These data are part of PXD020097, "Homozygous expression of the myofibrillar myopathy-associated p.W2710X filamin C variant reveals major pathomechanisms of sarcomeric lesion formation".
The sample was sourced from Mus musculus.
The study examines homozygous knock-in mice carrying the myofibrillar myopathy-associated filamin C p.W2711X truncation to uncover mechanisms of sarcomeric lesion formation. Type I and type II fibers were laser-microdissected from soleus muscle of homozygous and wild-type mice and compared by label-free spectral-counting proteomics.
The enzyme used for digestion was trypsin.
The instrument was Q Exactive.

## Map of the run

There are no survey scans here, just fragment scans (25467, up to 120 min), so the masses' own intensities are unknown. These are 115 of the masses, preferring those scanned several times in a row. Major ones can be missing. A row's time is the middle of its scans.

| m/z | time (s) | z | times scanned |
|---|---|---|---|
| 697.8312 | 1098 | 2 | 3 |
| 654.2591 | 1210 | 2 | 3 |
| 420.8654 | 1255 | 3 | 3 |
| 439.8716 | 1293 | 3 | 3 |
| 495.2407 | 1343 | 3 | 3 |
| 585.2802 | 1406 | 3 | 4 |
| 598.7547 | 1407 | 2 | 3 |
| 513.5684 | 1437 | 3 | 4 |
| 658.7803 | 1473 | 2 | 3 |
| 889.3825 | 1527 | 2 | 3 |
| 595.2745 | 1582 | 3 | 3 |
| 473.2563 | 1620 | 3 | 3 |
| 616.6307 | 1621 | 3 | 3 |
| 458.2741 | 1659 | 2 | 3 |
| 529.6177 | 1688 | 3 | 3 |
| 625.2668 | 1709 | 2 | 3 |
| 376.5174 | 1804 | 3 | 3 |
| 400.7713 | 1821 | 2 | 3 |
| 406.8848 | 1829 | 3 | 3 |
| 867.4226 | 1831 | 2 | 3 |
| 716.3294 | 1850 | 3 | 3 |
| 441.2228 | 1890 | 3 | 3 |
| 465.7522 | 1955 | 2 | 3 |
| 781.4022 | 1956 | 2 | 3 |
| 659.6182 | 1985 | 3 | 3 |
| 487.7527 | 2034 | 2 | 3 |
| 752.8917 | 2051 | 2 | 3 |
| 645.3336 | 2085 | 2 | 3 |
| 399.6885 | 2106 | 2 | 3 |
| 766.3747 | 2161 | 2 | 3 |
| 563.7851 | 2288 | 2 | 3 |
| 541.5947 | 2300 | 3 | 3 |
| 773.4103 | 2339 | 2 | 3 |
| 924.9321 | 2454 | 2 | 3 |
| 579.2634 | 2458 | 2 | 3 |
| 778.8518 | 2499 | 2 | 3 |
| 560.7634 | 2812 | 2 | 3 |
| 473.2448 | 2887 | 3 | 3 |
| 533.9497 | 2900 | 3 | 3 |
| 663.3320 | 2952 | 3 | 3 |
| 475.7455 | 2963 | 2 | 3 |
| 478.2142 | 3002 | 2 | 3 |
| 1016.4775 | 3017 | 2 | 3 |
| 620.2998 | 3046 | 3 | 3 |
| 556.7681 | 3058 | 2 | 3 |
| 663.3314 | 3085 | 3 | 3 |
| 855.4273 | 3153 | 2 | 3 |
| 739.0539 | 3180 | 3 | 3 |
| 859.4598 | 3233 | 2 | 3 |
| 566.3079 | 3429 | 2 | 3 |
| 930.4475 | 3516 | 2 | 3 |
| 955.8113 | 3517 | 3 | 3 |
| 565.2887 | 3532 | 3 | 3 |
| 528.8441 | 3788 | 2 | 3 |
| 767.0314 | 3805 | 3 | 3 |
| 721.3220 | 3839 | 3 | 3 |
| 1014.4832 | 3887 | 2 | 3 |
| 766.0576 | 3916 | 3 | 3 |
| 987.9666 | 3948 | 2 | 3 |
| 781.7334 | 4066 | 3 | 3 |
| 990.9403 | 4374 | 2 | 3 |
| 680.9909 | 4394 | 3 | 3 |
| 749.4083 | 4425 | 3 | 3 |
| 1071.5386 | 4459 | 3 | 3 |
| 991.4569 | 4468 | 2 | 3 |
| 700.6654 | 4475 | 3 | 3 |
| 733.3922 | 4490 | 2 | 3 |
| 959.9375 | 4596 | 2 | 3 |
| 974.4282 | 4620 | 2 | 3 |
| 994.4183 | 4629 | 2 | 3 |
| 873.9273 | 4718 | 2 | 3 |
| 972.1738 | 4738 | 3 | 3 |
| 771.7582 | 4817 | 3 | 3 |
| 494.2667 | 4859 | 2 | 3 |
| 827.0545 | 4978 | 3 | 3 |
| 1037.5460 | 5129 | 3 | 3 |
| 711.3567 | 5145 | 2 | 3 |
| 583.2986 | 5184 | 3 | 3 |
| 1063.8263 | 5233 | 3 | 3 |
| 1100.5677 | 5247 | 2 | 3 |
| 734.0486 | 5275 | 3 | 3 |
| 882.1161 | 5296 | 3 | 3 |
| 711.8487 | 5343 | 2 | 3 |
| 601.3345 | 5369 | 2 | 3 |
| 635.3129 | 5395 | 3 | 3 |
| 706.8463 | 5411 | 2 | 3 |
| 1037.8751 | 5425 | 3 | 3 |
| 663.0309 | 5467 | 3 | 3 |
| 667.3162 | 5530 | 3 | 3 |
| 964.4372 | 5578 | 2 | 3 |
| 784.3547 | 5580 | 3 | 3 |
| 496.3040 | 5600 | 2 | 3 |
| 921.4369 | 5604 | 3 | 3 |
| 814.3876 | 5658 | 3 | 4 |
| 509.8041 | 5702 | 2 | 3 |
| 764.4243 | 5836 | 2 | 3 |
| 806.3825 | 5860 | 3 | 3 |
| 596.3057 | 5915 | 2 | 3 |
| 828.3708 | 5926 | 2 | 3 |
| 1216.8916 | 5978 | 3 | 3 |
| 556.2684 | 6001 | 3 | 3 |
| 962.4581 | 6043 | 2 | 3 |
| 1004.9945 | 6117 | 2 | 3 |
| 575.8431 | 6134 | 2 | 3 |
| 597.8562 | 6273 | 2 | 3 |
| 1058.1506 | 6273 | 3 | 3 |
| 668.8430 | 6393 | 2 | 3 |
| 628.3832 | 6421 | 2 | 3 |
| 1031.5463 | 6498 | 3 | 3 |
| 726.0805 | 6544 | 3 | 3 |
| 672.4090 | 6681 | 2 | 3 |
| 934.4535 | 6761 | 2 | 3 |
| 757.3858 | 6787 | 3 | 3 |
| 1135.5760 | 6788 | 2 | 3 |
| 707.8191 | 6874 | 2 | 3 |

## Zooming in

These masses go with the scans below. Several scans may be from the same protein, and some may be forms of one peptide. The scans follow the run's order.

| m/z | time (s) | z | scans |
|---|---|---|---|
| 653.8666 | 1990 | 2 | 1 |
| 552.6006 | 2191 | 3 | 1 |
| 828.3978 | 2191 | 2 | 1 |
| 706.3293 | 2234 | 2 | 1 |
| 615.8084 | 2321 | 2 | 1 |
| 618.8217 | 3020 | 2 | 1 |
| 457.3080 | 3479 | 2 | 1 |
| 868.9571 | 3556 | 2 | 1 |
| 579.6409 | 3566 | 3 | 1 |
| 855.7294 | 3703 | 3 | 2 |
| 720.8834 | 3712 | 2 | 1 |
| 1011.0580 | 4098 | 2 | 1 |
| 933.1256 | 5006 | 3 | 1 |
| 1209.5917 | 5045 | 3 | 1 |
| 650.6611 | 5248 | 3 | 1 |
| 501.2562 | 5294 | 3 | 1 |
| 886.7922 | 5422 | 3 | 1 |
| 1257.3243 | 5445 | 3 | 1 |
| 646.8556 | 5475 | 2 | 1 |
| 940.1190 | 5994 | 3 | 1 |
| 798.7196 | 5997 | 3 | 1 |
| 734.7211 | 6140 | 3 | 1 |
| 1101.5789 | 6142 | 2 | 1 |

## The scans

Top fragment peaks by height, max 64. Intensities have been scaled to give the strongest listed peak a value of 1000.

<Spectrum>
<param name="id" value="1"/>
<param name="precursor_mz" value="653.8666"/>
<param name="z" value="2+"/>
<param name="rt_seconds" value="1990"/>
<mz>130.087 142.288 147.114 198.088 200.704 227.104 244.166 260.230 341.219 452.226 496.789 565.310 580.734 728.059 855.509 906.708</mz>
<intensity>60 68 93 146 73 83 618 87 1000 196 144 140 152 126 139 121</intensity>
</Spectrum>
Peptide: NTVHLSWKPPK 0.99
Marked peaks:
ion	m/z
y1-NH3+	130.087
y1+	147.114
b2-H2O+	198.088
y2+	244.166
y3+	341.219
b4+	452.226
y8++	496.789
b5+	565.310
y7+	855.509

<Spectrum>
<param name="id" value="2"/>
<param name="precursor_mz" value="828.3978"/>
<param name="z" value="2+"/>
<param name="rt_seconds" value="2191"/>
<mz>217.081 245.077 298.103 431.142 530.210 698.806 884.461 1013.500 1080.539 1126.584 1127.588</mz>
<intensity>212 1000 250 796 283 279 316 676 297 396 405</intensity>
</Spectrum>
Peptide: DEADVLEDDRTHIK 0.90
Marked peaks:
ion	m/z
a2+	217.081
b2+	245.077
b3-H2O+	298.103
b4+	431.142
b5+	530.210
b12++	698.806
y7+	884.461
y8+	1013.500
y9+	1126.584
y9+ 13C	1127.588

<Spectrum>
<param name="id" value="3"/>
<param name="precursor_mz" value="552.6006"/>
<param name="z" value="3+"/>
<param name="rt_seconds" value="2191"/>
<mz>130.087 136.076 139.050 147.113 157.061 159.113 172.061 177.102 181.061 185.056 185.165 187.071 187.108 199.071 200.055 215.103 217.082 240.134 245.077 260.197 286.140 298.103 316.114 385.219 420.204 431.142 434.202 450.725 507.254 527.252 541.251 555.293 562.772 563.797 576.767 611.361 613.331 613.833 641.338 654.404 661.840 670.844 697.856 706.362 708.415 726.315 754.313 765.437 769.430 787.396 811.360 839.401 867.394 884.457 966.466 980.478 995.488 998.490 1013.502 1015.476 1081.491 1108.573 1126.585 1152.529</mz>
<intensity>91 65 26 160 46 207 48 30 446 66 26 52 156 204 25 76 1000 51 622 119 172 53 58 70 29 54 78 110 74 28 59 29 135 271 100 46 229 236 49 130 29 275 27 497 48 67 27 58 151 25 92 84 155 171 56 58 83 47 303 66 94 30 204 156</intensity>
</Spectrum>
The same neutral mass as scan 2, at another charge and at about the same time. The peaks in common include that scan's b2+, b4+, y7+, y8+ and y9+.
Peptide: DEADVLEDDRTHIK 0.99
Marked peaks:
ion	m/z
y1-NH3+	130.087
y1+	147.113
int(AD)	187.071
int(DV-CO)	187.108
int(DV)	215.103
a2+	217.082
b2+	245.077
y2+	260.197
int(ADV)	286.140
b3-H2O+	298.103
b3+	316.114
y6++	385.219
b4+	431.142
y8++	507.254
y9++	563.797
y10++	613.331
y10++ 13C	613.833
y5+	654.404
y11-H2O++	661.840
y11++	670.844
y12-NH3++	697.856
y12++	706.362
y6+	769.430
y7+	884.457
y8-H2O+	995.488
y8+	1013.502
y9-H2O+	1108.573
y9+	1126.585

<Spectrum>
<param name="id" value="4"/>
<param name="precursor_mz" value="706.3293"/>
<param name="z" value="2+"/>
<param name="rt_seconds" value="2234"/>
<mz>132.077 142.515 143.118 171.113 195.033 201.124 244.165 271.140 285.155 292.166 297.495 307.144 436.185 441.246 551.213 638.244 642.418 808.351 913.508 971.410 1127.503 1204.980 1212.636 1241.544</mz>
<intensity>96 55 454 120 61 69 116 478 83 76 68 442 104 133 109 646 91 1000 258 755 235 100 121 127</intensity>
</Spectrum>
Peptide: AVNK(fo)YGISDEC(cam)K 0.90
Marked peaks:
ion	m/z
a2+	143.118
b2+	171.113
int(IS)	201.124
int(NK(fo))	271.140
b3+	285.155
y2+	307.144
y3+	436.185
b4+	441.246
y4+	551.213
y5+	638.244
y7+	808.351
y8+	971.410
y9+	1127.503
y10+	1241.544

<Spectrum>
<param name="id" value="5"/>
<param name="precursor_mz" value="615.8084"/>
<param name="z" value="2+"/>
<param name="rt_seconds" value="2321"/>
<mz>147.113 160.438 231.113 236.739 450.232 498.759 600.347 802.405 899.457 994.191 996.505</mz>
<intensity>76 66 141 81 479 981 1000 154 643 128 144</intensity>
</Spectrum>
Peptide: FSPPSDPK(fo)TAR 0.35; alternatively something unlisted 0.65
Marked peaks:
ion	m/z
y8++	450.232
y9++	498.759
y5+	600.347
y7+	802.405
y8+	899.457
y9+	996.505

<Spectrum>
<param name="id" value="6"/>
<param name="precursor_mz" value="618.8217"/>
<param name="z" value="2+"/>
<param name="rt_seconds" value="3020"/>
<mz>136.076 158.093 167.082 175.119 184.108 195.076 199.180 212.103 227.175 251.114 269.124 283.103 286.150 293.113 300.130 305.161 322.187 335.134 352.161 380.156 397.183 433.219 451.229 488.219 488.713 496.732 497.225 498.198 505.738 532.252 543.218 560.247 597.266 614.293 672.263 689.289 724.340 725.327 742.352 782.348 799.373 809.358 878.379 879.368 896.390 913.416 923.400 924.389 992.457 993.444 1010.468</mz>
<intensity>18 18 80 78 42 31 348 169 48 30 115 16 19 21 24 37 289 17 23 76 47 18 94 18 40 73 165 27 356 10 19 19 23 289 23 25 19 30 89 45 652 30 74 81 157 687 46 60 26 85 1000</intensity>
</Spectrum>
Peptide: LIPNGQYEFR 0.99
Marked peaks:
ion	m/z
imm. Y	136.076
y1-NH3+	158.093
y1+	175.119
int(PN-CO)	184.108
a2+	199.180
int(PN)	212.103
b2+	227.175
int(PNG)	269.124
int(YE)	293.113
int(NGQ)	300.130
y2-NH3+	305.161
y2+	322.187
int(PNGQ)	397.183
y3-H2O+	433.219
y3+	451.229
y8-H2O++	496.732
y8-NH3++	497.225
y8++	505.738
int(PNGQY)	560.247
y4-NH3+	597.266
y4+	614.293
int(PNGQYE)	689.289
y5-H2O+	724.340
y5-NH3+	725.327
y5+	742.352
y6-NH3+	782.348
y6+	799.373
y7-NH3+	896.390
y7+	913.416
y8-H2O+	992.457
y8-NH3+	993.444
y8+	1010.468

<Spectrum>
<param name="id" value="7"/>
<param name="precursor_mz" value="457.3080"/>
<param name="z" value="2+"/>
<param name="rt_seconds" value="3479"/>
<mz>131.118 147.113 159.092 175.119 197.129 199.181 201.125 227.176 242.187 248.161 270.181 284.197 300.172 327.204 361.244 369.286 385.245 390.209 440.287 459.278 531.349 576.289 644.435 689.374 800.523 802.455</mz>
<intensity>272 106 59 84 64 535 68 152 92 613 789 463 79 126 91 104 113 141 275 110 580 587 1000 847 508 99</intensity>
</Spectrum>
Peptide: LK(fo)IGLITK 0.90
Marked peaks:
ion	m/z
y1+	147.113
int(LI-CO)	199.181
int(LI)	227.176
a2+	242.187
y2+	248.161
b2+	270.181
int(IGL)	284.197
int(K(fo)IG)	327.204
y3+	361.244
int(GLIT)	385.245
b4+	440.287
y5+	531.349
y6+	644.435
y7+	800.523

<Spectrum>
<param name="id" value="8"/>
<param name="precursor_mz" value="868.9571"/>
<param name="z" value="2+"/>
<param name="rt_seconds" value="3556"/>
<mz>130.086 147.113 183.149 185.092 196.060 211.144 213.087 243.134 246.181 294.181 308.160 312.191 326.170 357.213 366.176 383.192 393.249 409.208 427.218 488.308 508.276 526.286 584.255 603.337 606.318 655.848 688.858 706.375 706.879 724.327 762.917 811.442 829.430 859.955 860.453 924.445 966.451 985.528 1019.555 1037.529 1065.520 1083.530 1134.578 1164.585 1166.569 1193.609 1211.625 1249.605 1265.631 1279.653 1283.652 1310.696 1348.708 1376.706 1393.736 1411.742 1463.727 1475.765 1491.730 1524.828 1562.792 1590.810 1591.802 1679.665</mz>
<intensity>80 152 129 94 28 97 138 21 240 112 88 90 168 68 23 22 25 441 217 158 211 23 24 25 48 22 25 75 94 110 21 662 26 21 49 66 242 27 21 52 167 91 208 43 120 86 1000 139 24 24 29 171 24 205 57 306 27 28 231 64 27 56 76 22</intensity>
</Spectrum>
Peptide: DPITVPERPEDLEVK 0.99
Marked peaks:
ion	m/z
y1-NH3+	130.086
y1+	147.113
int(PI-CO)	183.149
a2+	185.092
int(PI)	211.144
b2+	213.087
int(LE)	243.134
y2+	246.181
int(PIT-H2O)	294.181
b3-H2O+	308.160
int(PIT)	312.191
b3+	326.170
y3-H2O+	357.213
b4-H2O+	409.208
b4+	427.218
y4+	488.308
b5-H2O+	508.276
b5+	526.286
int(PEDLE)	584.255
y5+	603.337
y10++	606.318
y11++	655.848
y12++	706.375
y12++ 13C	706.879
int(PERPED)	724.327
y13++	762.917
y14++	811.442
y7+	829.430
parent-H2O++	859.955
y8+	985.528
b10+	1134.578
y10-H2O+	1193.609
y10+	1211.625
b11+	1249.605
y11+	1310.696
y12-H2O+	1393.736
y12+	1411.742
a13+	1463.727
b13+	1491.730
y13+	1524.828
b14+	1590.810
b14+ 13C	1591.802

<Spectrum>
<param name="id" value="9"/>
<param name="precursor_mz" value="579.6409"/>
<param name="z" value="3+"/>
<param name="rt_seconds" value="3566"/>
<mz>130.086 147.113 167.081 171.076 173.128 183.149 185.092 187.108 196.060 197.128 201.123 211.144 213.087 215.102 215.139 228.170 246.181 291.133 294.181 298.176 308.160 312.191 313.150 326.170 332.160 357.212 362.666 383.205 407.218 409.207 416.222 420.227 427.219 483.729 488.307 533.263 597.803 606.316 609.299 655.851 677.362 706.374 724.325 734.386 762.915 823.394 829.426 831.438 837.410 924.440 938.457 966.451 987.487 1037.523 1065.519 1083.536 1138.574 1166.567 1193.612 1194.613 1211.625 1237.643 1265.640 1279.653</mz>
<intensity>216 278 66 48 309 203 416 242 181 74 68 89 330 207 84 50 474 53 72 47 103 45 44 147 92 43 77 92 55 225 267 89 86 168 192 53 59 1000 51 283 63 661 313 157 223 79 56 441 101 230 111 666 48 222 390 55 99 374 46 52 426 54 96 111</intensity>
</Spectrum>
The same neutral mass as scan 8, at another charge and at about the same time. Recurring here: scan 8's y2+, y4+, y7+, y10+, y10++, y11++, y12++ and y13++.
Peptide: DPITVPERPEDLEVK 0.99
Marked peaks:
ion	m/z
y1-NH3+	130.086
y1+	147.113
int(TV-CO)	173.128
int(PI-CO)	183.149
a2+	185.092
int(VP)	197.128
int(TV)	201.123
int(PI)	211.144
b2+	213.087
int(IT)	215.139
y2-H2O+	228.170
y2+	246.181
int(PIT-H2O)	294.181
a3+	298.176
b3-H2O+	308.160
int(PIT)	312.191
b3+	326.170
y3-H2O+	357.212
int(PER)	383.205
b4-H2O+	409.207
b4+	427.219
y4+	488.307
y10-NH3++	597.803
y10++	606.316
int(PERPE)	609.299
y11++	655.851
y12++	706.374
int(PERPED)	724.325
y13++	762.915
y7+	829.426
y10-H2O+	1193.612
y10-H2O+ 13C	1194.613
y10+	1211.625
Probable second peptide in the scan: DVLPGSAVC(cam)LK, charge 2, m/z 579.81; its peaks: b2+ 215.102, y3+ 420.227, y6+ 677.362, y7+ 734.386, y8+ 831.438

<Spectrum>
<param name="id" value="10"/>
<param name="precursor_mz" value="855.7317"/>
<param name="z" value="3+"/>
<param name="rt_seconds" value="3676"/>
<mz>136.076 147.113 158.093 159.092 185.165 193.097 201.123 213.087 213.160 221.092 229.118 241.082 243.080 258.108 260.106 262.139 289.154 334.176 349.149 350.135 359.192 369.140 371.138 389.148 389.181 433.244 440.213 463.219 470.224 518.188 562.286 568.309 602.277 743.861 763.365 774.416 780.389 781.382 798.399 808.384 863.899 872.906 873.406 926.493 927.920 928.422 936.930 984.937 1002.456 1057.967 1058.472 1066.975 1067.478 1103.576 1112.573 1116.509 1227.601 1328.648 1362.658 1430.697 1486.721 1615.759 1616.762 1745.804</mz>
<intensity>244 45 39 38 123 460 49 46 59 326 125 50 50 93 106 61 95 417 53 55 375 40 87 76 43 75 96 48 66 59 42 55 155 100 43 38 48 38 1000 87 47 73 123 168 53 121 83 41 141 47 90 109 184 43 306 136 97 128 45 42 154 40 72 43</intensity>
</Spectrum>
Peptide: GYIVEMQEEGTTDWKPVNEPDK 0.99
Marked peaks:
ion	m/z
imm. Y	136.076
y1+	147.113
imm. W	159.092
int(IV-CO)	185.165
a2+	193.097
int(VE-CO)	201.123
int(PD)	213.087
int(IV)	213.160
b2+	221.092
int(VE)	229.118
int(QE)	258.108
int(MQ)	260.106
y2+	262.139
b3+	334.176
y3+	359.192
int(EMQ-H2O)	371.138
int(EMQ)	389.148
b4+	433.244
int(PVNE)	440.213
y4-H2O+	470.224
int(EMQE)	518.188
b5+	562.286
y5+	602.277
y13++	743.861
y7-H2O+	780.389
y7+	798.399
y14++	808.384
y15-H2O++	863.899
y15++	872.906
y15++ 13C	873.406
y8+	926.493
y16-H2O++	927.920
y16-NH3++	928.422
y16++	936.930
y17++	1002.456
y18-H2O++	1057.967
y18-H2O++ 13C	1058.472
y18++	1066.975
y18++ 13C	1067.478
y9+	1112.573
y19++	1116.509
y10+	1227.601
y11+	1328.648
y13+	1486.721
y14+	1615.759
y14+ 13C	1616.762

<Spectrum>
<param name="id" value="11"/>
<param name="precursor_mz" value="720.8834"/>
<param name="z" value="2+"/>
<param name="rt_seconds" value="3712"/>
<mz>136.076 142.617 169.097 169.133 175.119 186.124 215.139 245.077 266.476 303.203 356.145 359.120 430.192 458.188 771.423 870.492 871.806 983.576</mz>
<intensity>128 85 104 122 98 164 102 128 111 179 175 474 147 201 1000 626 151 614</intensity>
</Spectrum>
Peptide: DENVIVPEEIK(fo)K 0.75; alternatively DENVIVPEEIKK(fo) 0.10
Positional isomers that this scan does not fully resolve.
Marked peaks (top candidate):
ion	m/z
b2+	245.077
y2+	303.203
int(PEE)	356.145
b3+	359.120
a4+	430.192
b4+	458.188
y6+	771.423
y7+	870.492
y8+	983.576

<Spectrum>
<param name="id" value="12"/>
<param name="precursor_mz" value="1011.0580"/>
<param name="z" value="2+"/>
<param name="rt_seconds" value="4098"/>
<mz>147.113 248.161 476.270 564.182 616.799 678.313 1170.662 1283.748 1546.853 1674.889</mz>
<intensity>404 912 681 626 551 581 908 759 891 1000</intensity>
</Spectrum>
Peptide: VVDRPGPPVGPVIFDEVTK 0.90
Marked peaks:
ion	m/z
y1+	147.113
y2+	248.161
y4+	476.270
b12+	1170.662
b13+	1283.748
b16+	1674.889

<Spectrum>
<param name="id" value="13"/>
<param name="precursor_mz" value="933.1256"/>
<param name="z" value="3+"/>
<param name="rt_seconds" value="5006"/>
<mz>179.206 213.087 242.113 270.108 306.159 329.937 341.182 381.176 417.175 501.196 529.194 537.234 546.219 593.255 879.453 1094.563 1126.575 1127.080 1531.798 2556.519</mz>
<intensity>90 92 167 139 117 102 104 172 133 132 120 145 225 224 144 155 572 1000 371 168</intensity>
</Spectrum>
Peptide: (cam)-DPFEPPDAPDKPIVEDVTSNSMLVK 0.35; alternatively something unlisted 0.65
Marked peaks:
ion	m/z
int(PD)	213.087
a2+	242.113
b2+	270.108
int(PDK)	341.182
int(PPDA)	381.176
b3+	417.175
b4+	546.219
int(PPDAPD)	593.255
y8+	879.453
y21++	1126.575
y21++ 13C	1127.080
y14+	1531.798

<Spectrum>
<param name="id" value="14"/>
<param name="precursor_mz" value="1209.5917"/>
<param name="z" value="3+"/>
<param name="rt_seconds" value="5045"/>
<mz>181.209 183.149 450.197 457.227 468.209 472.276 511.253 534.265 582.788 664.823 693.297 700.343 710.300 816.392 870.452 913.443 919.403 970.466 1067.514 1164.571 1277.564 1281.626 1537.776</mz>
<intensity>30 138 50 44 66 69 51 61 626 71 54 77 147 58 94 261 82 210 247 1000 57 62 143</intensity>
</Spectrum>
Peptide: AMAINAAGIGPPSEPSDPAVAGDPIYPPGPPSC(cam)PEVK 0.90
Marked peaks:
ion	m/z
y8++	457.227
int(PSDPA)	468.209
y4+	472.276
int(PAVAGD)	511.253
y10++	534.265
y11++	582.788
b8+	700.343
y7+	816.392
b10+	870.452
y8+	913.443
y9+	970.466
y10+	1067.514
y11+	1164.571
y14+	1537.776

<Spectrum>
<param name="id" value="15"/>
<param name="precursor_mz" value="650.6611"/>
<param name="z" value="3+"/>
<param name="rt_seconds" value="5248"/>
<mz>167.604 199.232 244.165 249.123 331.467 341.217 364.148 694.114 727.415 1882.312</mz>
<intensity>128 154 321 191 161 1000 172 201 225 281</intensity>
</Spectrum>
Peptide: FESISADQMTLSWLPPK 0.90
Marked peaks:
ion	m/z
y2+	244.165
a2+	249.123
y3+	341.217
b3+	364.148
y6+	727.415

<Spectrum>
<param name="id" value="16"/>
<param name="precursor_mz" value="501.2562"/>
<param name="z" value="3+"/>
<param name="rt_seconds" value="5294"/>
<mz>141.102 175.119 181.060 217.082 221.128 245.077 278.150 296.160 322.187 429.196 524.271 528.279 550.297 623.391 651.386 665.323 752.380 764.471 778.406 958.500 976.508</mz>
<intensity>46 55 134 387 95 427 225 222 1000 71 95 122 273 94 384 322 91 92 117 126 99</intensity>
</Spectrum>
Peptide: DELAPPTLDLDFR 0.99
Marked peaks:
ion	m/z
y1+	175.119
a2+	217.082
b2+	245.077
int(PPT-H2O)	278.150
int(PPT)	296.160
y2+	322.187
b4+	429.196
int(PPTLD)	524.271
y9-H2O++	528.279
y4+	550.297
y5+	665.323
y6+	778.406
y8-H2O+	958.500
y8+	976.508

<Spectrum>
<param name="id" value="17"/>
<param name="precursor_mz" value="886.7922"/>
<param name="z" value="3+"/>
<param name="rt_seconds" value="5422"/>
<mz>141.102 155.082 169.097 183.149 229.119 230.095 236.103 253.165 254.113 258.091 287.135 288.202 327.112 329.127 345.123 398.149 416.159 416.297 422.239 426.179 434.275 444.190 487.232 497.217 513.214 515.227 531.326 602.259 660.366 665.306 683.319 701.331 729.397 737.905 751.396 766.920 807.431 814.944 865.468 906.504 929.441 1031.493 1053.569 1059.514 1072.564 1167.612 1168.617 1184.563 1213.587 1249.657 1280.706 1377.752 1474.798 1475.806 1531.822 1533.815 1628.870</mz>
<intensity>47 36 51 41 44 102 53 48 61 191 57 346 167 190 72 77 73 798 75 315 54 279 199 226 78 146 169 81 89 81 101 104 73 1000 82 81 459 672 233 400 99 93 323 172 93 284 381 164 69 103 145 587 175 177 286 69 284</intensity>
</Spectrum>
Peptide: APC(cam)SVSVLDTPGPPINFVFEDIRK 0.99
Marked peaks:
ion	m/z
a2+	141.102
int(PG)	155.082
b2+	169.097
int(LD)	229.119
int(PC(cam)-CO)	230.095
int(PC(cam))	258.091
int(PC(cam)S-H2O)	327.112
b3+	329.127
int(PC(cam)S)	345.123
b4-H2O+	398.149
b4+	416.159
y3+	416.297
int(PPIN)	422.239
int(PC(cam)SV)	444.190
a5+	487.232
b5-H2O+	497.217
b5+	515.227
y4+	531.326
b6+	602.259
y5+	660.366
b7-H2O+	683.319
b7+	701.331
y12-NH3++	729.397
y12++	737.905
y6+	807.431
y14++	814.944
y15++	865.468
y7+	906.504
b9+	929.441
y8+	1053.569
y19++	1072.564
y9+	1167.612
y9+ 13C	1168.617
b12+	1184.563
y10+	1280.706
y11+	1377.752
y12+	1474.798
y12+ 13C	1475.806
y13+	1531.822
y14+	1628.870

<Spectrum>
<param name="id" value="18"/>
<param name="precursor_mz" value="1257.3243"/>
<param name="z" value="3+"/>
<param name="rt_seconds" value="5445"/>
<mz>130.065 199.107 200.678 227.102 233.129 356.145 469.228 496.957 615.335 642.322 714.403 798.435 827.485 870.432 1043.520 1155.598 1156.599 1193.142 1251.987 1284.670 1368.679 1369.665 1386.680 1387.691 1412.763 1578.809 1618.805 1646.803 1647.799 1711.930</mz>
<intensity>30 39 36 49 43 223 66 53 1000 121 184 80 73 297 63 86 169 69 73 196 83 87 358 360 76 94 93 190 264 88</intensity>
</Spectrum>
Peptide: RGDEIALDATISGSPYPTITWIKDENVIVPEEIK 0.90
Marked peaks:
ion	m/z
int(PT)	199.107
int(PE)	227.102
int(PEE)	356.145
int(PEEI)	469.228
y5+	615.335
b6+	642.322
y6+	714.403
y7+	827.485
b8+	870.432
b11+	1155.598
y11+	1284.670
b14-H2O+	1368.679
b14-NH3+	1369.665
b14+	1386.680
b14+ 13C	1387.691
y12+	1412.763
a16+	1618.805
b16+	1646.803
b16+ 13C	1647.799
y14+	1711.930

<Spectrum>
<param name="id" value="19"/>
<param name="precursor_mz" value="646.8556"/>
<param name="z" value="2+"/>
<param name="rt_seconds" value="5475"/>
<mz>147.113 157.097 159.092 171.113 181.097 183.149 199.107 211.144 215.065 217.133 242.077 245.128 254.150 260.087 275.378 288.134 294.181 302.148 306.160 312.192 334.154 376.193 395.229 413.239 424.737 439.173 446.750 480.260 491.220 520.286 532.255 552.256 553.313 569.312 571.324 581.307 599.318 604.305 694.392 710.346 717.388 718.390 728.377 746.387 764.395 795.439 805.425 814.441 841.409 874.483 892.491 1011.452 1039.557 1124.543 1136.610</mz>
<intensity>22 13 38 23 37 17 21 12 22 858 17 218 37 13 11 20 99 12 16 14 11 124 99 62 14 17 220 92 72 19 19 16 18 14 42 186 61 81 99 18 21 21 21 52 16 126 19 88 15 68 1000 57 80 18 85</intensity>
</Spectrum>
Peptide: GVPFPTLTWFK 0.99
Marked peaks:
ion	m/z
y1+	147.113
b2+	157.097
imm. W	159.092
int(PT-CO)	171.113
int(PT-H2O)	181.097
int(PT)	199.107
int(PF-CO)	217.133
int(PF)	245.128
b3+	254.150
int(TW)	288.134
y2+	294.181
int(WF-CO)	306.160
int(PTL)	312.192
int(WF)	334.154
int(PTLT)	413.239
y7++	446.750
y3+	480.260
y8++	520.286
a6+	571.324
y4+	581.307
b6+	599.318
y5+	694.392
int(PTLTWF)	746.387
y6+	795.439
y7-H2O+	874.483
y7+	892.491
y8+	1039.557
y9+	1136.610

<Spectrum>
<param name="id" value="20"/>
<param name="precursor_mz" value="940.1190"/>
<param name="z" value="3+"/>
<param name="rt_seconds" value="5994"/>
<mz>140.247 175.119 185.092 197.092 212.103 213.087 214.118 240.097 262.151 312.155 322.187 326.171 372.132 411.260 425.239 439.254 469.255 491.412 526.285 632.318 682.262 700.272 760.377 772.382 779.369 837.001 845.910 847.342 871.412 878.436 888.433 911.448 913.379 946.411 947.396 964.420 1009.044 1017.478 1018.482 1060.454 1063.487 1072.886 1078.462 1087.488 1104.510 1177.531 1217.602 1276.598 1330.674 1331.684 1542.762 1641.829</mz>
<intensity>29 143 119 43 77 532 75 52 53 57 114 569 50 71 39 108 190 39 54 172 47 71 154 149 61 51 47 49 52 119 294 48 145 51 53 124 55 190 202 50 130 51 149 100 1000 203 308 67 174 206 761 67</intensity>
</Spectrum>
Peptide: VNPNC(cam)GSTTFVVPDLISEQQYFFR 0.99
Marked peaks:
ion	m/z
y1+	175.119
int(PD-CO)	185.092
b2-NH3+	197.092
int(NP)	212.103
int(PD)	213.087
b2+	214.118
int(VPD)	312.155
y2+	322.187
int(PDL)	326.171
int(PNC(cam))	372.132
int(VPDL)	425.239
int(PDLI)	439.254
y3+	469.255
int(PDLIS)	526.285
y4+	632.318
y5+	760.377
y6-NH3+	871.412
y6+	888.433
b9-H2O+	913.379
y7+	1017.478
y7+ 13C	1018.482
b10-H2O+	1060.454
b10+	1078.462
y8-NH3+	1087.488
y8+	1104.510
b11+	1177.531
y9+	1217.602
b12+	1276.598
y10+	1330.674
y10+ 13C	1331.684
y12+	1542.762
y13+	1641.829

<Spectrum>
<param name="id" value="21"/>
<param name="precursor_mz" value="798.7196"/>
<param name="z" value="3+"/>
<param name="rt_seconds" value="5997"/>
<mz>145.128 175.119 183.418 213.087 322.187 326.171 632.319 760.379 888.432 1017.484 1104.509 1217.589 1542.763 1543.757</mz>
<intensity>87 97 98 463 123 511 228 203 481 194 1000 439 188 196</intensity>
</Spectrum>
Relative to scan 20, this peptide measures about 424.20 Da lighter. Shared peaks include that scan's y2+, y4+, y5+, y6+, y7+, y8+, y9+ and y12+.
Peptide: C(cam)GSTTFVVPDLISEQQYFFR 0.90
Marked peaks:
ion	m/z
y1+	175.119
int(PD)	213.087
y2+	322.187
int(PDL)	326.171
y4+	632.319
y5+	760.379
y6+	888.432
y7+	1017.484
y8+	1104.509
y9+	1217.589
y12+	1542.763
y12+ 13C	1543.757

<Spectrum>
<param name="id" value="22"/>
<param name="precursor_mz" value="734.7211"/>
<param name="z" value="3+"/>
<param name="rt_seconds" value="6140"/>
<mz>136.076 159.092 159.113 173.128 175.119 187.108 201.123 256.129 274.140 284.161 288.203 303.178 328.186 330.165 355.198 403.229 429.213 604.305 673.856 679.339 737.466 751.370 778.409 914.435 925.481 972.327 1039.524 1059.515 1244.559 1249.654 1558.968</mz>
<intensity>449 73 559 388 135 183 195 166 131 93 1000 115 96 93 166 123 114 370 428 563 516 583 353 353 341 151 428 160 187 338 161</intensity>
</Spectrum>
Peptide: SVSVLDTPGPPINFVFEDIR 0.99
Marked peaks:
ion	m/z
a2+	159.113
y1+	175.119
b2+	187.108
b3-H2O+	256.129
b3+	274.140
y2+	288.203
int(VLD)	328.186
int(LDT)	330.165
b4-H2O+	355.198
y3+	403.229
y11++	673.856
y5+	679.339
y6+	778.409
y7+	925.481
y8+	1039.524
y10+	1249.654

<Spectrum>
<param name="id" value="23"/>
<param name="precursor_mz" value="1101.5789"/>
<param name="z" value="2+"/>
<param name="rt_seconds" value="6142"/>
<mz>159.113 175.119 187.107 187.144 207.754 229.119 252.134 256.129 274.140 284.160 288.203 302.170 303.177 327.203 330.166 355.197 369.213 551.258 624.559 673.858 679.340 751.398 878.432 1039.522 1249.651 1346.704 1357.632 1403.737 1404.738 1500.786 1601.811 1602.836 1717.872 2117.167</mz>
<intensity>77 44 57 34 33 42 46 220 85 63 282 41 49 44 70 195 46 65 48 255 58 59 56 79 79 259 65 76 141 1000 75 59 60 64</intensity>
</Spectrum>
Same neutral mass as scan 22, in a different charge state and at about the same time. Shared peaks include scan 22's b2+, b3+, y1+, y2+, y5+, y8+, y10+ and y11++.
Peptide: SVSVLDTPGPPINFVFEDIR 0.99
Marked peaks:
ion	m/z
a2+	159.113
y1+	175.119
b2+	187.107
int(LD)	229.119
int(PGP)	252.134
b3-H2O+	256.129
b3+	274.140
y2+	288.203
int(LDT)	330.166
b4-H2O+	355.197
y11++	673.858
y5+	679.340
y8+	1039.522
y10+	1249.651
y11+	1346.704
y12+	1403.737
y13+	1500.786

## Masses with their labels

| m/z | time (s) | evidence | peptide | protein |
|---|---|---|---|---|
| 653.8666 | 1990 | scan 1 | NTVHLSWKPPK | Ttn |
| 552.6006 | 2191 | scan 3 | DEADVLEDDRTHIK | Ttn |
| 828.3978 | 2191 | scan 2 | DEADVLEDDRTHIK | Ttn |
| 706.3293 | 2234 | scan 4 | AVNK(fo)YGISDEC(cam)K | Ttn |
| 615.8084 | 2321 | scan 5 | FSPPSDPK(fo)TAR (only a guess) | Ttn, if the peptide is right |
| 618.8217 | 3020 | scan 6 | LIPNGQYEFR | Ttn |
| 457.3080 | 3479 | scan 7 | LK(fo)IGLITK | Ttn |
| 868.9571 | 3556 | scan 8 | DPITVPERPEDLEVK | Ttn |
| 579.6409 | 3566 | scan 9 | DPITVPERPEDLEVK | Ttn |
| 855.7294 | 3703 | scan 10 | GYIVEMQEEGTTDWKPVNEPDK | Ttn |
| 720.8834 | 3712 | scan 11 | DENVIVPEEIK(fo)K (site uncertain) | Ttn |
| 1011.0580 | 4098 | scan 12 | VVDRPGPPVGPVIFDEVTK | Ttn |
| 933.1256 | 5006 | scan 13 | (cam)-DPFEPPDAPDKPIVEDVTSNSMLVK (only a guess) | Ttn, if the peptide is right |
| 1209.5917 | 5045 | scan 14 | AMAINAAGIGPPSEPSDPAVAGDPIYPPGPPSC(cam)PEVK | Ttn |
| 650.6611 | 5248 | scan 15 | FESISADQMTLSWLPPK | Ttn |
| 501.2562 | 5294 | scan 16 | DELAPPTLDLDFR | Ttn |
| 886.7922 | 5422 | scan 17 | APC(cam)SVSVLDTPGPPINFVFEDIRK | Ttn |
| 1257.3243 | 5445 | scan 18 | RGDEIALDATISGSPYPTITWIKDENVIVPEEIK | Ttn |
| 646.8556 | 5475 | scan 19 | GVPFPTLTWFK | Ttn |
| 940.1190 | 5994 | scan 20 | VNPNC(cam)GSTTFVVPDLISEQQYFFR | Ttn |
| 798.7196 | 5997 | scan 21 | C(cam)GSTTFVVPDLISEQQYFFR | Ttn |
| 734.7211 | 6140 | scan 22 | SVSVLDTPGPPINFVFEDIR | Ttn |
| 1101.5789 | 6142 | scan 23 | SVSVLDTPGPPINFVFEDIR | Ttn |

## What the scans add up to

- Scans 1, 2, 3, 4, 6, 7, 8, 9, 10, 11, 12, 14, 15, 16, 17, 18, 19, 20, 21, 22 and 23: 18 peptides of Titin (Ttn, A2ASS6). These scans cover residues 16482-16516, 16581-16604, 17352-17361, 17364-17375, 17467-17503, 17527-17548, 17750-17773, 17807-17825, 17931-17941, 18015-18031, 18501-18515, 18602-18614, 18644-18657 and 18697-18715 of its 35213 residues. Scans 5 and 13 may belong here too.